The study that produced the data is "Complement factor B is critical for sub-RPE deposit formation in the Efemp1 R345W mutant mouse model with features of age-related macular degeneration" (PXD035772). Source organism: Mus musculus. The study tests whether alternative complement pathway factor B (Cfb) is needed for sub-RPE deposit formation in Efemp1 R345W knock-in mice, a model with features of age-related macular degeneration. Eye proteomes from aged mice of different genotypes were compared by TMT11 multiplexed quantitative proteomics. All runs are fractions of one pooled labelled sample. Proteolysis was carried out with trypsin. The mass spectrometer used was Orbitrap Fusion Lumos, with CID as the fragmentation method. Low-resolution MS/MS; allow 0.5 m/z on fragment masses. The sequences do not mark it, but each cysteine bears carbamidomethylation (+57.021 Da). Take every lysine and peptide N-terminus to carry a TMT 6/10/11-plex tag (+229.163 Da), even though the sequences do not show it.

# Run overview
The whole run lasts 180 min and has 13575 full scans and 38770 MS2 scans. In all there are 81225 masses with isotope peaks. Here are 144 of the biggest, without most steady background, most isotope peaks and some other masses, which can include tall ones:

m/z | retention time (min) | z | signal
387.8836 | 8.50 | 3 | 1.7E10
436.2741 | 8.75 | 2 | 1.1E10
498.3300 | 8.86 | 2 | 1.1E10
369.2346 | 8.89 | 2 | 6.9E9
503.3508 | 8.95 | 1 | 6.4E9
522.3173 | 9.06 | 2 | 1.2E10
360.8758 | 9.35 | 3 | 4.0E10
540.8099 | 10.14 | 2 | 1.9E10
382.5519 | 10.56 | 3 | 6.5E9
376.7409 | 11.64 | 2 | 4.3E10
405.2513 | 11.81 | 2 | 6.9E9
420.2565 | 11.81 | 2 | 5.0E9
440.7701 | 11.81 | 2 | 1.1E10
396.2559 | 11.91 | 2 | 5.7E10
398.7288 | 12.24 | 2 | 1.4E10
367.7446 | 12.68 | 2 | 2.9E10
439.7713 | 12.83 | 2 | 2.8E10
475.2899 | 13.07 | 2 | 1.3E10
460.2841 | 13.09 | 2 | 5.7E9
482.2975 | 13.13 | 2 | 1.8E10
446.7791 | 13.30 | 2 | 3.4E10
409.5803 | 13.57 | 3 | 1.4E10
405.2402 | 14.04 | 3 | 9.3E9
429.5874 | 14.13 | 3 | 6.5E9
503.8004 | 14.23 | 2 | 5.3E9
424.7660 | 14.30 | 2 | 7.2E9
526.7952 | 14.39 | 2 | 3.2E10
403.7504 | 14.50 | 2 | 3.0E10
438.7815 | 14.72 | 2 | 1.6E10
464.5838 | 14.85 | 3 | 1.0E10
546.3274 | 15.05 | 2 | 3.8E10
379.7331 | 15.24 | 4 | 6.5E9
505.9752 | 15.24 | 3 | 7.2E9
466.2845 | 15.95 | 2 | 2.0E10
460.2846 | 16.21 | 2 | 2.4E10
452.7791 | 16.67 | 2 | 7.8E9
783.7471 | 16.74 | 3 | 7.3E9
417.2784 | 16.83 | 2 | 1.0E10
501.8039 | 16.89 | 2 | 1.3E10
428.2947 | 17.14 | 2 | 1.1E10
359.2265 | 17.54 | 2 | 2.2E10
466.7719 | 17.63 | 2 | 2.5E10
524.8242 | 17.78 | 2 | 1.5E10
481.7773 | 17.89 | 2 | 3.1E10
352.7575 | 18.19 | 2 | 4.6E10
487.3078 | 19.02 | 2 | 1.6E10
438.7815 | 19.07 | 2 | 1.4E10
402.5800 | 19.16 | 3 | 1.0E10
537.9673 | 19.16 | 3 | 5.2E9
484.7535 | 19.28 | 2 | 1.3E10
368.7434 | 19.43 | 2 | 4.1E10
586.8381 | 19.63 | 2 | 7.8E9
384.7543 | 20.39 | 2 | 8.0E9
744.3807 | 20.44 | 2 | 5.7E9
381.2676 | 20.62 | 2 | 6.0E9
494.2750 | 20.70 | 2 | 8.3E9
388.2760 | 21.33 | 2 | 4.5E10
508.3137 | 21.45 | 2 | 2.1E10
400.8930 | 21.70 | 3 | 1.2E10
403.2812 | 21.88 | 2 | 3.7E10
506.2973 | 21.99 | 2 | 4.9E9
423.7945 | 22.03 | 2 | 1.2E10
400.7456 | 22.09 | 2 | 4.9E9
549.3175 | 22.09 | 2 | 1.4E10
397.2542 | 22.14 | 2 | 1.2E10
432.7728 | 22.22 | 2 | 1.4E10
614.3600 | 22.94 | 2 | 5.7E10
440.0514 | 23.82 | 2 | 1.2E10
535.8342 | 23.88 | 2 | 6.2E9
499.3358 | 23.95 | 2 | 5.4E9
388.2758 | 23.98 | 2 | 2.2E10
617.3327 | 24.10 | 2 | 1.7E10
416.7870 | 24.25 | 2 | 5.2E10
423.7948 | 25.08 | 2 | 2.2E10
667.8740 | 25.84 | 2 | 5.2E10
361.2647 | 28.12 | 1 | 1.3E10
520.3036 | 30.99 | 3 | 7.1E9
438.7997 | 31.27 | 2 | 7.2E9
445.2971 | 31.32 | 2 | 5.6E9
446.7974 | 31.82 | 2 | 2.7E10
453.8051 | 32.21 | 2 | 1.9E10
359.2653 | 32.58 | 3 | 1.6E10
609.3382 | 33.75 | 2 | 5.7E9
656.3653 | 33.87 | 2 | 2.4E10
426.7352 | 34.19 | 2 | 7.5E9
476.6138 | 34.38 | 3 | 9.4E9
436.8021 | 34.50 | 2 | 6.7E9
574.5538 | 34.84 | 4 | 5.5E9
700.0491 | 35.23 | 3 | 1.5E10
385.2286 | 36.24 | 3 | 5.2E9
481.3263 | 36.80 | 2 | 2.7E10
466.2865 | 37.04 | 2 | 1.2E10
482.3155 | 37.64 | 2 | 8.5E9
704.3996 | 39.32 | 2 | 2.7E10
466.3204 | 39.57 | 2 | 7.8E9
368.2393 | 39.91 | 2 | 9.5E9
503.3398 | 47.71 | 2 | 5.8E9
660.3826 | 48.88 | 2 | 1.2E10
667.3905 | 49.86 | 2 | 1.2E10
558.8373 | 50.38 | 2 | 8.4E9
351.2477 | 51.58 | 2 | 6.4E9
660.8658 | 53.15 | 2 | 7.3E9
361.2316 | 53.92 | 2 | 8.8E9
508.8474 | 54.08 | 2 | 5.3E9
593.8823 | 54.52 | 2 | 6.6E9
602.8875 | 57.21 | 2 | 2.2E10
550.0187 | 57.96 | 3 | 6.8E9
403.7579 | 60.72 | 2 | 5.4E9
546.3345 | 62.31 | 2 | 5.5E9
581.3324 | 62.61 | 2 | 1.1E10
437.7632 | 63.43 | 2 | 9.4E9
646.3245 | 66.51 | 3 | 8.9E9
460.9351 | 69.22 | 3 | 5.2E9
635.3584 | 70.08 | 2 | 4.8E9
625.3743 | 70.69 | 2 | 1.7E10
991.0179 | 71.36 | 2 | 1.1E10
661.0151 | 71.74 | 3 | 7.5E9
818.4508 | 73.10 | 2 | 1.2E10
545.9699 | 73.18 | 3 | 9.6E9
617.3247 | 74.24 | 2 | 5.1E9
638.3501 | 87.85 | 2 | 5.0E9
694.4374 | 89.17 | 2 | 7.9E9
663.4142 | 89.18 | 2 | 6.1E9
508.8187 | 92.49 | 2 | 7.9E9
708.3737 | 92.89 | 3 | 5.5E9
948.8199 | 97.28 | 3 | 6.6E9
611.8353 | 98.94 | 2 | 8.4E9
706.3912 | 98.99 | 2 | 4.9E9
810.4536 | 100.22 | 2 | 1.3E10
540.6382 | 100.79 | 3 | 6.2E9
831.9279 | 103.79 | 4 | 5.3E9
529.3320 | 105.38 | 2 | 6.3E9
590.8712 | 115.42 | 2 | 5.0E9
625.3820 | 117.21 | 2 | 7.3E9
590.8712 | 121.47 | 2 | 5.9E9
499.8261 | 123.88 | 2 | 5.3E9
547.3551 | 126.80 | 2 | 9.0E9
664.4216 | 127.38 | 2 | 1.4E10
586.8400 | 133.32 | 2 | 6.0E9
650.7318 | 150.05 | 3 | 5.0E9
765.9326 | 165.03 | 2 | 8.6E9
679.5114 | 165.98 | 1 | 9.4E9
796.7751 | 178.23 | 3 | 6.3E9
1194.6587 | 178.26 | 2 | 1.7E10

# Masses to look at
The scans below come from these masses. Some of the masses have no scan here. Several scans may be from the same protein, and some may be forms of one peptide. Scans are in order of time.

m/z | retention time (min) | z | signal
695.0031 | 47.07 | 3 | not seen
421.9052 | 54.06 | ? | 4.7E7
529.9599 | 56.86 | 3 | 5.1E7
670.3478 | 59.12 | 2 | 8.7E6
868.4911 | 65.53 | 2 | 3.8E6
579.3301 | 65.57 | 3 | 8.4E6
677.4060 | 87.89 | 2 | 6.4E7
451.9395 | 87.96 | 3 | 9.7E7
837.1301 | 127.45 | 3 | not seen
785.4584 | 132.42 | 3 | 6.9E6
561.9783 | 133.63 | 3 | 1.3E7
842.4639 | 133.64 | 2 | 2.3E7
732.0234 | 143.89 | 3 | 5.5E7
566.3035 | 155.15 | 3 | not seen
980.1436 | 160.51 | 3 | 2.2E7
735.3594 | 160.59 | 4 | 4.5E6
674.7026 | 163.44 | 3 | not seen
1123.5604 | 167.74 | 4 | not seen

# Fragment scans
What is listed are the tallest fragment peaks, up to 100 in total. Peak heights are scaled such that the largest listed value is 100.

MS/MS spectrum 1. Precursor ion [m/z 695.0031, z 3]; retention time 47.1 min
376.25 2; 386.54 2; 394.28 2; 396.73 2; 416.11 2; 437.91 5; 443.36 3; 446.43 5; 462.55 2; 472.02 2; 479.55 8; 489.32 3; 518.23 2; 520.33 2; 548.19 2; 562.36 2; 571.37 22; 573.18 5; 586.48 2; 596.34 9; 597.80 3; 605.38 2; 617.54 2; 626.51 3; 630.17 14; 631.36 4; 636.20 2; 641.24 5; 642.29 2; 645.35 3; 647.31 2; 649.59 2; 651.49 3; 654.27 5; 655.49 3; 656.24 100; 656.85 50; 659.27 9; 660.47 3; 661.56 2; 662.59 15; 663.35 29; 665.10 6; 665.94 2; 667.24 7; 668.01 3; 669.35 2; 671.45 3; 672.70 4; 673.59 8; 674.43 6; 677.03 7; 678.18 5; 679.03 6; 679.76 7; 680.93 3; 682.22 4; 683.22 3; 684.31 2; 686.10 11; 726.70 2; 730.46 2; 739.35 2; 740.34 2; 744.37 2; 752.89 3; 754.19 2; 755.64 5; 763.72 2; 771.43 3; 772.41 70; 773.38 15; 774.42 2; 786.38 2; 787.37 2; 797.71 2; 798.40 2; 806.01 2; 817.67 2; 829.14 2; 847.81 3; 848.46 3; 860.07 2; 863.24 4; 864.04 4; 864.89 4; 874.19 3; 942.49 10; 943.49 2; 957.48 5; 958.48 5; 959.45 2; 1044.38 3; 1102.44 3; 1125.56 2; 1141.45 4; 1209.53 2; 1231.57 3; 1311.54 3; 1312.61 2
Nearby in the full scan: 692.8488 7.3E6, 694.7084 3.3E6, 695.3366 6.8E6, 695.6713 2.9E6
What it could be:
1. TGTP[+15.9949]GLP[+15.9949]GPP[+15.9949]GPM[+15.9949]GP[+15.9949]P[+15.9949]GDR, probability 0.45
2. TGTP[+15.9949]GLP[+15.9949]GPP[+15.9949]GP[+15.9949]MGP[+15.9949]P[+15.9949]GDR, probability 0.20
The fragments leave the site open.
Fragment matches under the best match: 489.32 -> b3; 571.37 -> y11 2+; 573.18 -> y5; 596.34 -> b11-H2O 2+; 630.17 -> y6; 631.36 -> y6 13C; 641.24 -> b5-H2O; 642.29 -> b5-H2O 13C; 656.24 -> y13 2+; 659.27 -> b5; 772.41 -> b6; 773.38 -> b6 13C; 848.46 -> y17 2+; 942.49 -> b8; 943.49 -> b8 13C; 1044.38 -> y10; 1141.45 -> y11; 1209.53 -> b11; 1311.54 -> y13; 1312.61 -> y13 13C

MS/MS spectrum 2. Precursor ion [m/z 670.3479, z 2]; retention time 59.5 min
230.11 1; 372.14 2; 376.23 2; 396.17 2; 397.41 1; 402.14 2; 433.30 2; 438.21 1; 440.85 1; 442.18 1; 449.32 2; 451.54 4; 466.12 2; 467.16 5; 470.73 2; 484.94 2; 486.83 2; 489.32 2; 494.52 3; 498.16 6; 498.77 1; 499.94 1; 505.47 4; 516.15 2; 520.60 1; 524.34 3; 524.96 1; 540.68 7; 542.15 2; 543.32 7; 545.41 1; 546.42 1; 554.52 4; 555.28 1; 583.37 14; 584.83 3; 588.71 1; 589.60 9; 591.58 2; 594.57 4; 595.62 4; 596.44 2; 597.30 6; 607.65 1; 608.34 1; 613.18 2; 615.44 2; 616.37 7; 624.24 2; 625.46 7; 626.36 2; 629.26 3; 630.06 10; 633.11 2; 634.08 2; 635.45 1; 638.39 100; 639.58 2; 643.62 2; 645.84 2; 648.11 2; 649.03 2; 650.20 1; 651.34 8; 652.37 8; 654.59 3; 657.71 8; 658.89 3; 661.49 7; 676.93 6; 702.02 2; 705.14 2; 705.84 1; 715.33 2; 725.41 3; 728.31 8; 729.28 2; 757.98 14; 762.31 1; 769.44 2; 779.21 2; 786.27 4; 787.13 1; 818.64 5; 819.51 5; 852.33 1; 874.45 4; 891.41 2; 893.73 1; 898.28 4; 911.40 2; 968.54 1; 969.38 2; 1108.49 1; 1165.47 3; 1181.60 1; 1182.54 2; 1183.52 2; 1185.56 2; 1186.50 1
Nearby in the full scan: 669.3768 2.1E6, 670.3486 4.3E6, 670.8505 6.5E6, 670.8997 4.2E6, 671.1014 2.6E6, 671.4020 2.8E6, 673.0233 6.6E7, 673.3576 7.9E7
What it could be: no peptide assigned

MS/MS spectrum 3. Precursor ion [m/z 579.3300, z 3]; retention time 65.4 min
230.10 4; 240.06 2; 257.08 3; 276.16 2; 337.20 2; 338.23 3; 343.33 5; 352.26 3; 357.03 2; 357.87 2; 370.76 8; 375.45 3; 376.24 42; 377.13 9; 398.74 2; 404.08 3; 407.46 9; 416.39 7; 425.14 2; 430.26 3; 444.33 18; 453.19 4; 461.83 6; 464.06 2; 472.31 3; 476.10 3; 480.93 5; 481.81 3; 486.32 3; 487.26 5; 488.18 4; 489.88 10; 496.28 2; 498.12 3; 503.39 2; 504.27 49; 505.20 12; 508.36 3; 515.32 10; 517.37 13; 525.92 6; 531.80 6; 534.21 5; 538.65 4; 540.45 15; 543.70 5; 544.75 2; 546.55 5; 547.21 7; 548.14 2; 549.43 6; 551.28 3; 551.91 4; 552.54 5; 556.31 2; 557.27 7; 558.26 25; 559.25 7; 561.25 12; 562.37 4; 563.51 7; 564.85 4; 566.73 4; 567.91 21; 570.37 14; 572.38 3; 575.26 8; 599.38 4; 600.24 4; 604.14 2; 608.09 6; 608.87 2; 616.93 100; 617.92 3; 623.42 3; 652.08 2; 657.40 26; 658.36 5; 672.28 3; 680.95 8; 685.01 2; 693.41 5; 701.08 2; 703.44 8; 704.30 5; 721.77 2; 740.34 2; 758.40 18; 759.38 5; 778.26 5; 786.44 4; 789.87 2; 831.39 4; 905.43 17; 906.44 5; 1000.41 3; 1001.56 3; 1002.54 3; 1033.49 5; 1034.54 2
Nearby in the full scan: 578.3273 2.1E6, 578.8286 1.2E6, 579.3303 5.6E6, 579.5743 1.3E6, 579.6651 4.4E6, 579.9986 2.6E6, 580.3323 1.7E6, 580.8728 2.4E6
What it could be:
1. SLQVTM[+15.9949]QQAQK, probability 0.99
Fragment matches: 376.24 -> y1; 377.13 -> y1 13C; 430.26 -> b2; 444.33 -> b6-H2O 2+; 489.88 -> y6 2+; 504.27 -> y2; 505.20 -> y2 13C; 517.37 -> b7 2+; 540.45 -> y7 2+; 558.26 -> b3; 559.25 -> b3 13C; 575.26 -> y3; 616.93 -> b9 2+; 657.40 -> b4; 658.36 -> b4 13C; 703.44 -> y4; 758.40 -> b5; 759.38 -> b5 13C; 831.39 -> y5; 905.43 -> b6; 906.44 -> b6 13C; 1033.49 -> b7; 1034.54 -> b7 13C

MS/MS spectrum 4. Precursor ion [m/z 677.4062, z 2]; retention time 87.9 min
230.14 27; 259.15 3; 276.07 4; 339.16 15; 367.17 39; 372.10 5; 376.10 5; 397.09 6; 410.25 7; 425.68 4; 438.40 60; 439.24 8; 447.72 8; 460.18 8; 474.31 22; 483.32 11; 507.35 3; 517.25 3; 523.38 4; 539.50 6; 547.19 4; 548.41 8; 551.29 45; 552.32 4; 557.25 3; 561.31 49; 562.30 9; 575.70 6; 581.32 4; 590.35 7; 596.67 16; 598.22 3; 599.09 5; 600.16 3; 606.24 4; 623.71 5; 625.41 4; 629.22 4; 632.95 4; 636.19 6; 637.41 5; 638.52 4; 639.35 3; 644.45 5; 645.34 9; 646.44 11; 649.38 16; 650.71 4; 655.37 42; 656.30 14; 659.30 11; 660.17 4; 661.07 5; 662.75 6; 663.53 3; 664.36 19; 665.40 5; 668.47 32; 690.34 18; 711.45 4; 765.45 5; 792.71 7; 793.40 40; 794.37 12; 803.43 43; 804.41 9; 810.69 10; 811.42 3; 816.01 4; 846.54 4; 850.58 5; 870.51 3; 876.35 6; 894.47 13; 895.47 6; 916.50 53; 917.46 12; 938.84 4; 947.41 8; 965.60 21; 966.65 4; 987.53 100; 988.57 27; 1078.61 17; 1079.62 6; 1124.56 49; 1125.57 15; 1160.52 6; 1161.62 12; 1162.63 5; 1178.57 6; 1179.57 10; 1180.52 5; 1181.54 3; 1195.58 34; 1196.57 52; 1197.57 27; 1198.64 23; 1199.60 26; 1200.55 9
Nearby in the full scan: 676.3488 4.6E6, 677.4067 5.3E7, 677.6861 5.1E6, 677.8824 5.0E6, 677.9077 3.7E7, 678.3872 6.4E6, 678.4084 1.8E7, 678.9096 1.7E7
What it could be:
1. HALLETALTR, probability 0.99
Fragment matches: 259.15 -> y2-NH3; 276.07 -> y2; 339.16 -> a1; 367.17 -> b1; 410.25 -> a2; 438.40 -> b2; 439.24 -> b2 13C; 447.72 -> b6 2+; 460.18 -> y4; 483.32 -> b7 2+; 523.38 -> a3; 551.29 -> b3; 552.32 -> b3 13C; 561.31 -> y5; 562.30 -> y5 13C; 646.44 -> b4-H2O; 664.36 -> b4; 665.40 -> b4 13C; 668.47 -> precursor-H2O 2+; 690.34 -> y6; 765.45 -> a5; 793.40 -> b5; 794.37 -> b5 13C; 803.43 -> y7; 804.41 -> y7 13C; 894.47 -> b6; 895.47 -> b6 13C; 916.50 -> y8; 917.46 -> y8 13C; 965.60 -> b7; 966.65 -> b7 13C; 987.53 -> y9; 988.57 -> y9 13C; 1078.61 -> b8; 1079.62 -> b8 13C; 1161.62 -> b9-H2O; 1162.63 -> b9-H2O 13C; 1179.57 -> b9; 1180.52 -> b9 13C

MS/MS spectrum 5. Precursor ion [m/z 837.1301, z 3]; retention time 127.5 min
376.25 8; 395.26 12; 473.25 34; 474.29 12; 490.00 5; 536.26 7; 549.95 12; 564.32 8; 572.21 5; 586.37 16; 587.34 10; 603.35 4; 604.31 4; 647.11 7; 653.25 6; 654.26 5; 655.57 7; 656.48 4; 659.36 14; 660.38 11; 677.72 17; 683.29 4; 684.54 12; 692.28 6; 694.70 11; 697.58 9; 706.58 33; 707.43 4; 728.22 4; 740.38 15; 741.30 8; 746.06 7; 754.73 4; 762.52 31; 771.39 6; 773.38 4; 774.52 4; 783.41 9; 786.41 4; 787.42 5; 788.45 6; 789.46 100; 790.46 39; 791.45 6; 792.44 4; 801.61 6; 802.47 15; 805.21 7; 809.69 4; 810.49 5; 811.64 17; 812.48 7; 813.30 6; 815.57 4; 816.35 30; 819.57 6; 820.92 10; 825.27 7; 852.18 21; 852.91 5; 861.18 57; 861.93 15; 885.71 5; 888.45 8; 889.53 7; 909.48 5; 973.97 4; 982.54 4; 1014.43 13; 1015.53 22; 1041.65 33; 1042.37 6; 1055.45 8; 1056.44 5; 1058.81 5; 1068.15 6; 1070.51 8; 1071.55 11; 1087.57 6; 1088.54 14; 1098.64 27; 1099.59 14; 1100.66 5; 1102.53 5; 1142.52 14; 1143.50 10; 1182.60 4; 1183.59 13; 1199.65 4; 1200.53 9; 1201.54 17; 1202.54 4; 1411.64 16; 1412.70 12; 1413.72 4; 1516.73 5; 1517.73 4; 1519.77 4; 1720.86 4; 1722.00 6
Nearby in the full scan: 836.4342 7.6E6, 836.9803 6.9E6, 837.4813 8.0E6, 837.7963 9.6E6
What it could be:
1. GPPTASPAM[+15.9949]SPATPLVPGATSK, probability 0.90
2. GPPTASP[+15.9949]AMSPATPLVPGATSK, probability 0.05
The fragments leave the site open.
Fragment matches under the best match: 376.25 -> y1; 395.26 -> y6 2+; 549.95 -> y9 2+; 684.54 -> y12 2+; 697.58 -> b13-H2O 2+; 706.58 -> b13 2+; 740.38 -> b6; 741.30 -> b6 13C; 771.39 -> y6-H2O; 789.46 -> y6; 790.46 -> y6 13C; 801.61 -> y14 2+; 802.47 -> b15-H2O 2+; 811.64 -> b15 2+; 852.18 -> b16-H2O 2+; 861.18 -> b16 2+; 888.45 -> y7; 909.48 -> b17 2+; 1055.45 -> b9; 1056.44 -> b9 13C; 1098.64 -> y9; 1099.59 -> y9 13C; 1142.52 -> b10; 1143.50 -> b10 13C; 1199.65 -> y10; 1411.64 -> b13; 1412.70 -> b13 13C; 1720.86 -> b16

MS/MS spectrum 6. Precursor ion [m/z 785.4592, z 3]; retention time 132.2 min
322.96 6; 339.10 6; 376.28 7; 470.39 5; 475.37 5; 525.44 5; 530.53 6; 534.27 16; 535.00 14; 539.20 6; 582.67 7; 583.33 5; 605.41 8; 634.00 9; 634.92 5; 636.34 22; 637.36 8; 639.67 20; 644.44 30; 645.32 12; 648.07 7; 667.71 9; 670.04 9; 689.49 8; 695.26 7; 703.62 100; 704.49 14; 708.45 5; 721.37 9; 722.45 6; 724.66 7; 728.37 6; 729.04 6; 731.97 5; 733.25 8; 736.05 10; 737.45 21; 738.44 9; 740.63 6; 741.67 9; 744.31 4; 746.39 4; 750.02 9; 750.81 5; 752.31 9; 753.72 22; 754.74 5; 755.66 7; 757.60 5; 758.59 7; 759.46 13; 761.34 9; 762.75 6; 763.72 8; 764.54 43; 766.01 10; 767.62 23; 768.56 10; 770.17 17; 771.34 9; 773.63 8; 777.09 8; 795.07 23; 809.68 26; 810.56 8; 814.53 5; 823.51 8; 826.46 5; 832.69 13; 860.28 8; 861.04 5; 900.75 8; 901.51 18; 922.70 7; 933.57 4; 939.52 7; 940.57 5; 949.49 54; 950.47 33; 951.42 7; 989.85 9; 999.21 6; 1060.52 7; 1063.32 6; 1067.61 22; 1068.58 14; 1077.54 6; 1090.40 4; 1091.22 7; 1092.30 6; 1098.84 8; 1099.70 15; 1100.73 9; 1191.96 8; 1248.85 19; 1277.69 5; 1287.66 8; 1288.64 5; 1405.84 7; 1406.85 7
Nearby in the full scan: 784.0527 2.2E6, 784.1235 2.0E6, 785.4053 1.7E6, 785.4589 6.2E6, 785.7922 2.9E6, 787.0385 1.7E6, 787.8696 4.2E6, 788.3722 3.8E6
What it could be:
1. RNNVILQPLQPDTPYK, probability 0.99
Fragment matches: 376.28 -> y1; 534.27 -> b7 2+; 636.34 -> y3; 637.36 -> y3 13C; 639.67 -> b9 2+; 644.44 -> y9 2+; 703.62 -> b10 2+; 708.45 -> y10 2+; 737.45 -> y4; 738.44 -> y4 13C; 752.31 -> b11 2+; 764.54 -> y11 2+; 809.68 -> b12 2+; 826.46 -> b5; 939.52 -> b6; 940.57 -> b6 13C; 949.49 -> y6; 950.47 -> y6 13C; 989.85 -> b15 2+; 1060.52 -> y7-NH3; 1067.61 -> b7; 1068.58 -> b7 13C; 1077.54 -> y7; 1277.69 -> b9; 1287.66 -> y9; 1288.64 -> y9 13C; 1405.84 -> b10; 1406.85 -> b10 13C

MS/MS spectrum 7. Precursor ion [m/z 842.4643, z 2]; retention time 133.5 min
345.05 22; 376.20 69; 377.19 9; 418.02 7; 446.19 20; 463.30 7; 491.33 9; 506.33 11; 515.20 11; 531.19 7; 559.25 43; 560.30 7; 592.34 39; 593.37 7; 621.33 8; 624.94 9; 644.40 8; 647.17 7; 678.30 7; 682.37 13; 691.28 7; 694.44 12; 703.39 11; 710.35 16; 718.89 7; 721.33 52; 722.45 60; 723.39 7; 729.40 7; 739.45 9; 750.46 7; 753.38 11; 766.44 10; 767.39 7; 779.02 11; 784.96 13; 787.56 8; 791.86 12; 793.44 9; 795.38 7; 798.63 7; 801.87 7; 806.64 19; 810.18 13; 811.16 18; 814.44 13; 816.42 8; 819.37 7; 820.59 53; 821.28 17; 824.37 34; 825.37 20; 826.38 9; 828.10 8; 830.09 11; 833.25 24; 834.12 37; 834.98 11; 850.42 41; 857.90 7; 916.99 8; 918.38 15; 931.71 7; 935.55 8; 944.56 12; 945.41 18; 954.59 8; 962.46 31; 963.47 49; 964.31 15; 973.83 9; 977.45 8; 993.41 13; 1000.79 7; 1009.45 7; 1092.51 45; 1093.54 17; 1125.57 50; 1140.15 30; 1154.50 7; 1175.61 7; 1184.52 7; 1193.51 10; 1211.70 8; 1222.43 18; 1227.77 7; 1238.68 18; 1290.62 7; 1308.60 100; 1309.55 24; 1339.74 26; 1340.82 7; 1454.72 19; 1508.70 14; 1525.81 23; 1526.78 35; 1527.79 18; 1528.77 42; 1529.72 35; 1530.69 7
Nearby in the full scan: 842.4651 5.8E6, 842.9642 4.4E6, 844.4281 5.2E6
What it could be:
1. DTLYQLETDK, probability 0.99
Fragment matches: 345.05 -> b1; 376.20 -> y1; 377.19 -> y1 13C; 446.19 -> b2; 491.33 -> y2; 531.19 -> a3; 559.25 -> b3; 560.30 -> b3 13C; 592.34 -> y3; 593.37 -> y3 13C; 703.39 -> y4-H2O; 721.33 -> y4; 722.45 -> b4; 723.39 -> b4 13C; 816.42 -> y5-H2O; 850.42 -> b5; 935.55 -> a6; 945.41 -> y6-NH3 or b6-H2O; 962.46 -> y6; 963.47 -> b6; 964.31 -> b6 13C; 1092.51 -> b7; 1093.54 -> b7 13C; 1125.57 -> y7; 1175.61 -> b8-H2O; 1193.51 -> b8; 1238.68 -> y8; 1290.62 -> b9-H2O; 1308.60 -> b9; 1309.55 -> b9 13C; 1339.74 -> y9; 1340.82 -> y9 13C

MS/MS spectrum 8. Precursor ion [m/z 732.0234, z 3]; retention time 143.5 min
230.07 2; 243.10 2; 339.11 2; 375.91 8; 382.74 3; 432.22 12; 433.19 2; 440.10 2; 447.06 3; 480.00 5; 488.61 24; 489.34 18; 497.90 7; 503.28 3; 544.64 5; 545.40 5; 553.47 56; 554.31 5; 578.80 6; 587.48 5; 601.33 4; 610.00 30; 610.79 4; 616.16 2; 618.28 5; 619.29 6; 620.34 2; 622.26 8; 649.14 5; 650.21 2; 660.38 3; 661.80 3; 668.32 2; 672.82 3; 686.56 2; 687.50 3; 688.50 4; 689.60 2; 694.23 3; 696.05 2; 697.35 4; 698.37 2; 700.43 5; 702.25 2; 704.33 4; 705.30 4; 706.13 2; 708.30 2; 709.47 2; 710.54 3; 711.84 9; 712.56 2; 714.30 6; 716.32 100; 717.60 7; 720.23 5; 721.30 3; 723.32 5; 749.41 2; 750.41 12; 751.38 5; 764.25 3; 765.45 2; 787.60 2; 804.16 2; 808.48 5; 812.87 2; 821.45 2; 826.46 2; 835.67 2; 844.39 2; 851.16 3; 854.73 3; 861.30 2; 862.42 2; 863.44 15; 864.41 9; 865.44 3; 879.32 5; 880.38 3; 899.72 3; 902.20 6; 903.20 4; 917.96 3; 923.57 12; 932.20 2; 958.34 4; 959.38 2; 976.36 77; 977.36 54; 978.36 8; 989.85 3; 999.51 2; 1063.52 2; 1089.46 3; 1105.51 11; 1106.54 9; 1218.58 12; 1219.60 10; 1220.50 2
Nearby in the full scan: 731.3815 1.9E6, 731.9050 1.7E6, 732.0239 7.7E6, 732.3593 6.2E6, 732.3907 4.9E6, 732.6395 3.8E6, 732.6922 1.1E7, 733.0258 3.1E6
What it could be:
1. FNQMLNQIPN[+0.9840]DYHSSR, probability 0.98
Fragment matches: 375.91 -> b4 2+; 432.22 -> b5 2+; 488.61 -> y8 2+; 553.47 -> b7 2+; 610.00 -> b8 2+; 619.29 -> b3; 620.34 -> b3 13C; 716.32 -> b10 2+; 750.41 -> b4; 751.38 -> b4 13C; 764.25 -> y6; 861.30 -> y7-H2O; 863.44 -> b5; 864.41 -> b5 13C; 879.32 -> y7; 880.38 -> y7 13C; 923.57 -> b13 2+; 976.36 -> y8; 977.36 -> y8 13C; 1089.46 -> y9; 1105.51 -> b7; 1106.54 -> b7 13C; 1218.58 -> b8; 1219.60 -> b8 13C

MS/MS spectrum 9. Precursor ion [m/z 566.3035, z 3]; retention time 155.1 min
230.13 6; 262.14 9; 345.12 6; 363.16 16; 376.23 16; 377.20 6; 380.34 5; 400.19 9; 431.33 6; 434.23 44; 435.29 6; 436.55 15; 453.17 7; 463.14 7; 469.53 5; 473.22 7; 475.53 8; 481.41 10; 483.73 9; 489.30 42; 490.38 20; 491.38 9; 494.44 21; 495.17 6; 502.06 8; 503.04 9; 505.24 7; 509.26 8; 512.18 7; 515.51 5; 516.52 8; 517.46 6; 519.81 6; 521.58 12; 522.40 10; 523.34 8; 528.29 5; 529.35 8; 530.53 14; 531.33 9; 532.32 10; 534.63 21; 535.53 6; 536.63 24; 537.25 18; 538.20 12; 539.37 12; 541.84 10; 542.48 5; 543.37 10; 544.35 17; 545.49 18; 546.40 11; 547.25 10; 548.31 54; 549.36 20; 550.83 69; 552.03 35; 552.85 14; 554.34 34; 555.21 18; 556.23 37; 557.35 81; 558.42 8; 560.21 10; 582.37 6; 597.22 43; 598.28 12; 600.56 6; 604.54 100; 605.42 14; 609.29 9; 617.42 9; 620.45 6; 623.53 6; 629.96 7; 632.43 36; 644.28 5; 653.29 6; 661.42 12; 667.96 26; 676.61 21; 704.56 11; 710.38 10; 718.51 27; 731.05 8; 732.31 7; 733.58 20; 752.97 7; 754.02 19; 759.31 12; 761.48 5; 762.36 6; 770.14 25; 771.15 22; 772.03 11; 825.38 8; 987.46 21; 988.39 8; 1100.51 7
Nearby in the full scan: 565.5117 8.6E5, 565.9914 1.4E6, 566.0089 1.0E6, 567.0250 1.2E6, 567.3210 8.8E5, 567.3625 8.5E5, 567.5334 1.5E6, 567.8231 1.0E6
What it could be:
1. AITEDLDLYATSR, probability 0.90
Fragment matches: 262.14 -> y2; 345.12 -> y3-H2O; 363.16 -> y3; 434.23 -> y4; 435.29 -> y4 13C; 494.44 -> b7 2+; 550.83 -> b8 2+; 597.22 -> y5; 598.28 -> y5 13C; 632.43 -> b9 2+; 644.28 -> b4; 667.96 -> b10 2+; 710.38 -> y6; 718.51 -> b11 2+; 759.31 -> b5; 825.38 -> y7; 987.46 -> b7; 988.39 -> b7 13C; 1100.51 -> b8

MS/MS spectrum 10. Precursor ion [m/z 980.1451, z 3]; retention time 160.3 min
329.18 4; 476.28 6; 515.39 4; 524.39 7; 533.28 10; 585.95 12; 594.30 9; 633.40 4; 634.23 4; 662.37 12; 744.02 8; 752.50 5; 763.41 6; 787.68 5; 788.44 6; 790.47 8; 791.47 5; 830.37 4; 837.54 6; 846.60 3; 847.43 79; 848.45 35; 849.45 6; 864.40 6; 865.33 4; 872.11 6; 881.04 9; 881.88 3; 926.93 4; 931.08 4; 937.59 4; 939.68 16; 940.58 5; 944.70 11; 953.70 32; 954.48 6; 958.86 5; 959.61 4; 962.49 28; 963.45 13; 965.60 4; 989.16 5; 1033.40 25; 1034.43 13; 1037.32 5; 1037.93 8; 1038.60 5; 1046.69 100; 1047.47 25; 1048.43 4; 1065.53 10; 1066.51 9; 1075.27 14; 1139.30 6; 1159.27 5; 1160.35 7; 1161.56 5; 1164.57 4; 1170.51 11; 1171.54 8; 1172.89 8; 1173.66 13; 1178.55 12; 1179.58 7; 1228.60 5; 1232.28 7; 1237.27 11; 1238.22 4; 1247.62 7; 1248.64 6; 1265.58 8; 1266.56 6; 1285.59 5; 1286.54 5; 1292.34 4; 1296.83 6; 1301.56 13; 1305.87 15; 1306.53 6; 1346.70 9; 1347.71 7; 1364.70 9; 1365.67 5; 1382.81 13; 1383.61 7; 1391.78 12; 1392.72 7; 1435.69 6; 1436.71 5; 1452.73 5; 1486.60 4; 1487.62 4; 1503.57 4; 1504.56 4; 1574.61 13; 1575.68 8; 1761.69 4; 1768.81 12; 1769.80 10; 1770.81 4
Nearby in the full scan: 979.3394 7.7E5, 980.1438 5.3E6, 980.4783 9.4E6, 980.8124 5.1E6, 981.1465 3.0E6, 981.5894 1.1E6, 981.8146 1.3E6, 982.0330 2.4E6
What it could be:
1. VFGETTNSLSVAW[+31.9898]DHADGPVQQYR, probability 0.90
Fragment matches: 329.18 -> b1; 476.28 -> b2; 533.28 -> b3; 585.95 -> y10 2+; 594.30 -> y4; 662.37 -> b4; 752.50 -> y12 2+; 763.41 -> b5; 790.47 -> y6; 791.47 -> y6 13C; 830.37 -> y7-NH3; 837.54 -> y14 2+; 847.43 -> y7; 848.45 -> y7 13C; 864.40 -> b6; 865.33 -> b6 13C; 881.04 -> y15 2+; 937.59 -> y16 2+; 944.70 -> b15-H2O 2+; 953.70 -> b15 2+; 962.49 -> y8; 963.45 -> y8 13C; 989.16 -> b16 2+; 1033.40 -> y9; 1034.43 -> y9 13C; 1046.69 -> b17 2+; 1065.53 -> b8; 1075.27 -> b18 2+; 1170.51 -> y10; 1171.54 -> y10 13C; 1178.55 -> b9; 1179.58 -> b9 13C; 1237.27 -> b21 2+; 1247.62 -> b10-H2O; 1265.58 -> b10; 1266.56 -> b10 13C; 1285.59 -> y11; 1286.54 -> y11 13C; 1301.56 -> b22 2+; 1305.87 -> y23 2+; 1346.70 -> b11-H2O; 1364.70 -> b11; 1365.67 -> b11 13C; 1382.81 -> b23 2+; 1435.69 -> b12; 1436.71 -> b12 13C; 1486.60 -> y12-NH3; 1487.62 -> y12-NH3 13C; 1503.57 -> y12; 1504.56 -> y12 13C; 1574.61 -> y13; 1575.68 -> y13 13C; 1768.81 -> b14; 1769.80 -> b14 13C

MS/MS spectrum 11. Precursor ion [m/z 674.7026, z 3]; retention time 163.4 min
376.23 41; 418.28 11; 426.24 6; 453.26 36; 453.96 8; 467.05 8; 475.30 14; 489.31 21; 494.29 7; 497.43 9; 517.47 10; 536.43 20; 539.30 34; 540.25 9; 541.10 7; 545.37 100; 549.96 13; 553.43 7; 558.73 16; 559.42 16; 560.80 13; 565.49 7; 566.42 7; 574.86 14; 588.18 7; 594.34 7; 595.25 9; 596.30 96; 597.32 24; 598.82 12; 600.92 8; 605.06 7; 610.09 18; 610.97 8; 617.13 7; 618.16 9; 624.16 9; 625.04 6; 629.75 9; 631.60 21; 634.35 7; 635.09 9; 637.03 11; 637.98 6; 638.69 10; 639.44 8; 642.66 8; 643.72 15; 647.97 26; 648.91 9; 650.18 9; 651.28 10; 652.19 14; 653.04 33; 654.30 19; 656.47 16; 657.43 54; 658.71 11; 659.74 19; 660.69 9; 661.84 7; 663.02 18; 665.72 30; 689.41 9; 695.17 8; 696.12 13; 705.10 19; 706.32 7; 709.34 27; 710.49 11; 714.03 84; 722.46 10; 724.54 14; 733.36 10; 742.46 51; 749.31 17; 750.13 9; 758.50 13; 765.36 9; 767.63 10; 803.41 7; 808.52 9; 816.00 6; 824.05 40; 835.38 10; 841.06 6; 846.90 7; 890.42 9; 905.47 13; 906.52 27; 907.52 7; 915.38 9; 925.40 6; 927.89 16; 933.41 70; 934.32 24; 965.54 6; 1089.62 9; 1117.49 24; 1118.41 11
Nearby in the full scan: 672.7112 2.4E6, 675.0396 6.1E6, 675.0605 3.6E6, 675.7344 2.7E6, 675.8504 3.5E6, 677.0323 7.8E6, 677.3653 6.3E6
What it could be:
1. VSW[+31.9898]DPSPSPVLGYK, probability 0.85
Fragment matches: 376.23 -> y1; 453.26 -> y6 2+; 539.30 -> y2; 540.25 -> y2 13C; 545.37 -> y8 2+; 559.42 -> b8 2+; 596.30 -> y3; 597.32 -> y3 13C; 634.35 -> b3; 657.43 -> b10 2+; 709.34 -> y4; 710.49 -> y4 13C; 714.03 -> b11 2+; 742.46 -> b12 2+; 749.31 -> b4; 750.13 -> b4 13C; 808.52 -> y5; 824.05 -> b13 2+; 905.47 -> y6; 915.38 -> b6-H2O; 933.41 -> b6; 934.32 -> b6 13C; 1089.62 -> y8; 1117.49 -> b8; 1118.41 -> b8 13C

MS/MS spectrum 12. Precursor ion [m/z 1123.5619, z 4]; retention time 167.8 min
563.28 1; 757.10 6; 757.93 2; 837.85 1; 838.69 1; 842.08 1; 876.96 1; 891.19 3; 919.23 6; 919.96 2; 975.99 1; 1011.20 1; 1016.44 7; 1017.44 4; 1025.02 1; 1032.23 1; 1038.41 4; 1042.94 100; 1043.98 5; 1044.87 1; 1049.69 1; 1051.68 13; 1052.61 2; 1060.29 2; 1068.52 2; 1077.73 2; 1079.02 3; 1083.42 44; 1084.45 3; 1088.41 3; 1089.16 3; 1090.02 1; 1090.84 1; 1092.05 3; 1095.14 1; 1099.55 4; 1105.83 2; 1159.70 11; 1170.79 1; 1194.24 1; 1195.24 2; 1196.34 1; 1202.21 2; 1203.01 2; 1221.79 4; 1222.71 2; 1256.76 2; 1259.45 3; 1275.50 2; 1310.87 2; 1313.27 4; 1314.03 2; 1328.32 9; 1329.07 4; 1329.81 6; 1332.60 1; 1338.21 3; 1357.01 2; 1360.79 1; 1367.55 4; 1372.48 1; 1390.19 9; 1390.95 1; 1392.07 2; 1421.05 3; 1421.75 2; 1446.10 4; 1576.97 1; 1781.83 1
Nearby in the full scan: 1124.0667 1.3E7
What it could be: none found

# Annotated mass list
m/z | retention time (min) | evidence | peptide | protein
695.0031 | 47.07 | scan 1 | TGTP[+15.9949]GLP[+15.9949]GPP[+15.9949]GPM[+15.9949]GP[+15.9949]P[+15.9949]GDR (only a guess) | Col12a1, if the peptide is right
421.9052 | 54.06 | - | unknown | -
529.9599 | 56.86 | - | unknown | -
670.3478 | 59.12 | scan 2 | unknown | -
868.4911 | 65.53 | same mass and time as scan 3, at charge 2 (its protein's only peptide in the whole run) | SLQVTM[+15.9949]QQAQK | Psip1 (rests on one peptide)
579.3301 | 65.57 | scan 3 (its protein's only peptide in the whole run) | SLQVTM[+15.9949]QQAQK | Psip1 (rests on one peptide)
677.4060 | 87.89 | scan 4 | HALLETALTR | Sfxn5
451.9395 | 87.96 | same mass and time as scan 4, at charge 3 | HALLETALTR | Sfxn5
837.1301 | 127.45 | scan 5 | GPPTASPAM[+15.9949]SPATPLVPGATSK (site uncertain) | Ampd3
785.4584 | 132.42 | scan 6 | RNNVILQPLQPDTPYK | Col12a1
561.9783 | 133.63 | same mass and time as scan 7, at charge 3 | DTLYQLETDK | Tnnt3
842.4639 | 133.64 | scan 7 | DTLYQLETDK | Tnnt3
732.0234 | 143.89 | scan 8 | FNQMLNQIPN[+0.9840]DYHSSR | Col12a1
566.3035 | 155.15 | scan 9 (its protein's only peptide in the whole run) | AITEDLDLYATSR | Micu3 (rests on one peptide)
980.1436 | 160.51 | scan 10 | VFGETTNSLSVAW[+31.9898]DHADGPVQQYR | Col12a1
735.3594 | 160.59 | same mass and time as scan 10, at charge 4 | VFGETTNSLSVAW[+31.9898]DHADGPVQQYR | Col12a1
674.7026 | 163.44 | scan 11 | VSW[+31.9898]DPSPSPVLGYK | Col12a1
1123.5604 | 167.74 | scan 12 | unknown | -

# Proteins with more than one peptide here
- Scans 6, 8, 10 and 11: 4 peptides of Collagen alpha-1(XII) chain (Col12a1, Q60847). These scans cover residues 2035-2058, 2079-2094, 2136-2149 and 2925-2940 of its 3120 residues. Scan 1 may belong here too.